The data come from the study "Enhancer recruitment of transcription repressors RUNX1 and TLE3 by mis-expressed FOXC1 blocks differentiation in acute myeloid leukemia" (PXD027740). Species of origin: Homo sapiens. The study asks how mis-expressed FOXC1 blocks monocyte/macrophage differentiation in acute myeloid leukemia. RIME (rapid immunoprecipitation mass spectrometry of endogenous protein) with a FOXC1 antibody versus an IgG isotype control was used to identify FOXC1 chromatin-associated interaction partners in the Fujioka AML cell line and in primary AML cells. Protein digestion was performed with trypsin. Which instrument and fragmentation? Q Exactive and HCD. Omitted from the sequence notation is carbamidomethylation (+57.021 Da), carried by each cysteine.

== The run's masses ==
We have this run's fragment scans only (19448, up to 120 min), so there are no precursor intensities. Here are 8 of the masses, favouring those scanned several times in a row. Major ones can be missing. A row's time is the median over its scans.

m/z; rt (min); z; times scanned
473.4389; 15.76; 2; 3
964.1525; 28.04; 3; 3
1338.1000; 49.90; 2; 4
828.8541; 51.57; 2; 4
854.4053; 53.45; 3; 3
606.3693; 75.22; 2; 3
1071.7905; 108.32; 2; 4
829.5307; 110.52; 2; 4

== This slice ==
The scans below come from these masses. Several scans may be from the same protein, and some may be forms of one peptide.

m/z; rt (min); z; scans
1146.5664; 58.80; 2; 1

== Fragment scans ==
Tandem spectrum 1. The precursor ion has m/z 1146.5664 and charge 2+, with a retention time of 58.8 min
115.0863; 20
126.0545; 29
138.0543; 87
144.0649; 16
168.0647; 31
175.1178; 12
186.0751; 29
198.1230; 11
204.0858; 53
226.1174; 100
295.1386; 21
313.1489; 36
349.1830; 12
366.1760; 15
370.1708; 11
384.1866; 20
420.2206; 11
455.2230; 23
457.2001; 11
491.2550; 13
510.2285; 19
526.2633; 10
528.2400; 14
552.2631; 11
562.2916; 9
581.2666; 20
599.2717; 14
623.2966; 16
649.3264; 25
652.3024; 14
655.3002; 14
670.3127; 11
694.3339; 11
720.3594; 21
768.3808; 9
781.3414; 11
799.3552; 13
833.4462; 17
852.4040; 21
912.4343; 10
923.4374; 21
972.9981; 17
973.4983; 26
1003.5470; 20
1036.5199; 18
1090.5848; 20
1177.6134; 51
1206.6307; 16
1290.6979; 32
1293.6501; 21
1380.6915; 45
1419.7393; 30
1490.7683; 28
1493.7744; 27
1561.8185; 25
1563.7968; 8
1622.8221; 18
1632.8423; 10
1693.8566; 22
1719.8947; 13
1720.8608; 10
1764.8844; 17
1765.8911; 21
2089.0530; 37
Candidate sequences: {"GSPQSAAAELSSGLLASAAASSR + O-linked sugar of composition HexNAc1 (+203.079 Da) (site open)": "strong"}
Peak identities: 175.1178 y1; 349.1830 y3; 420.2206 y4; 491.2550 y5; 562.2916 y6; 649.3264 y7; 720.3594 y8; 833.4462 y9; 1003.5470 y11; 1090.5848 y12; 1177.6134 y13; 1290.6979 y14; 1419.7393 y15; 1490.7683 y16; 1561.8185 y17; 1632.8423 y18; 1719.8947 y19; 972.9981 y21++; 370.1708 b4; 457.2001 b5; 528.2400 b6; 599.2717 b7; 670.3127 b8; 799.3552 b9; 912.4343 b10; 510.2285 b6-H2O; 581.2666 b7-H2O; 652.3024 b8-H2O; 781.3414 b9-H2O; 138.0543 HexNAc fragment; 144.0649 HexNAc fragment; 168.0647 HexNAc-2H2O; 186.0751 HexNAc-H2O; 204.0858 HexNAc; 2089.0530 Y0; 198.1230 PQ-CO internal; 226.1174 PQ internal; 295.1386 SPQ-H2O internal; 313.1489 SPQ internal; 384.1866 PQSA internal; 455.2230 PQSAA internal; 526.2633 PQSAAA internal; 973.4983 y21++ iso1

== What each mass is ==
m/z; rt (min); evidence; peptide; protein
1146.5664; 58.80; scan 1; GSPQSAAAELSSGLLASAAASSR + O-linked sugar of composition HexNAc1 (+203.079 Da) (site open); FOXC1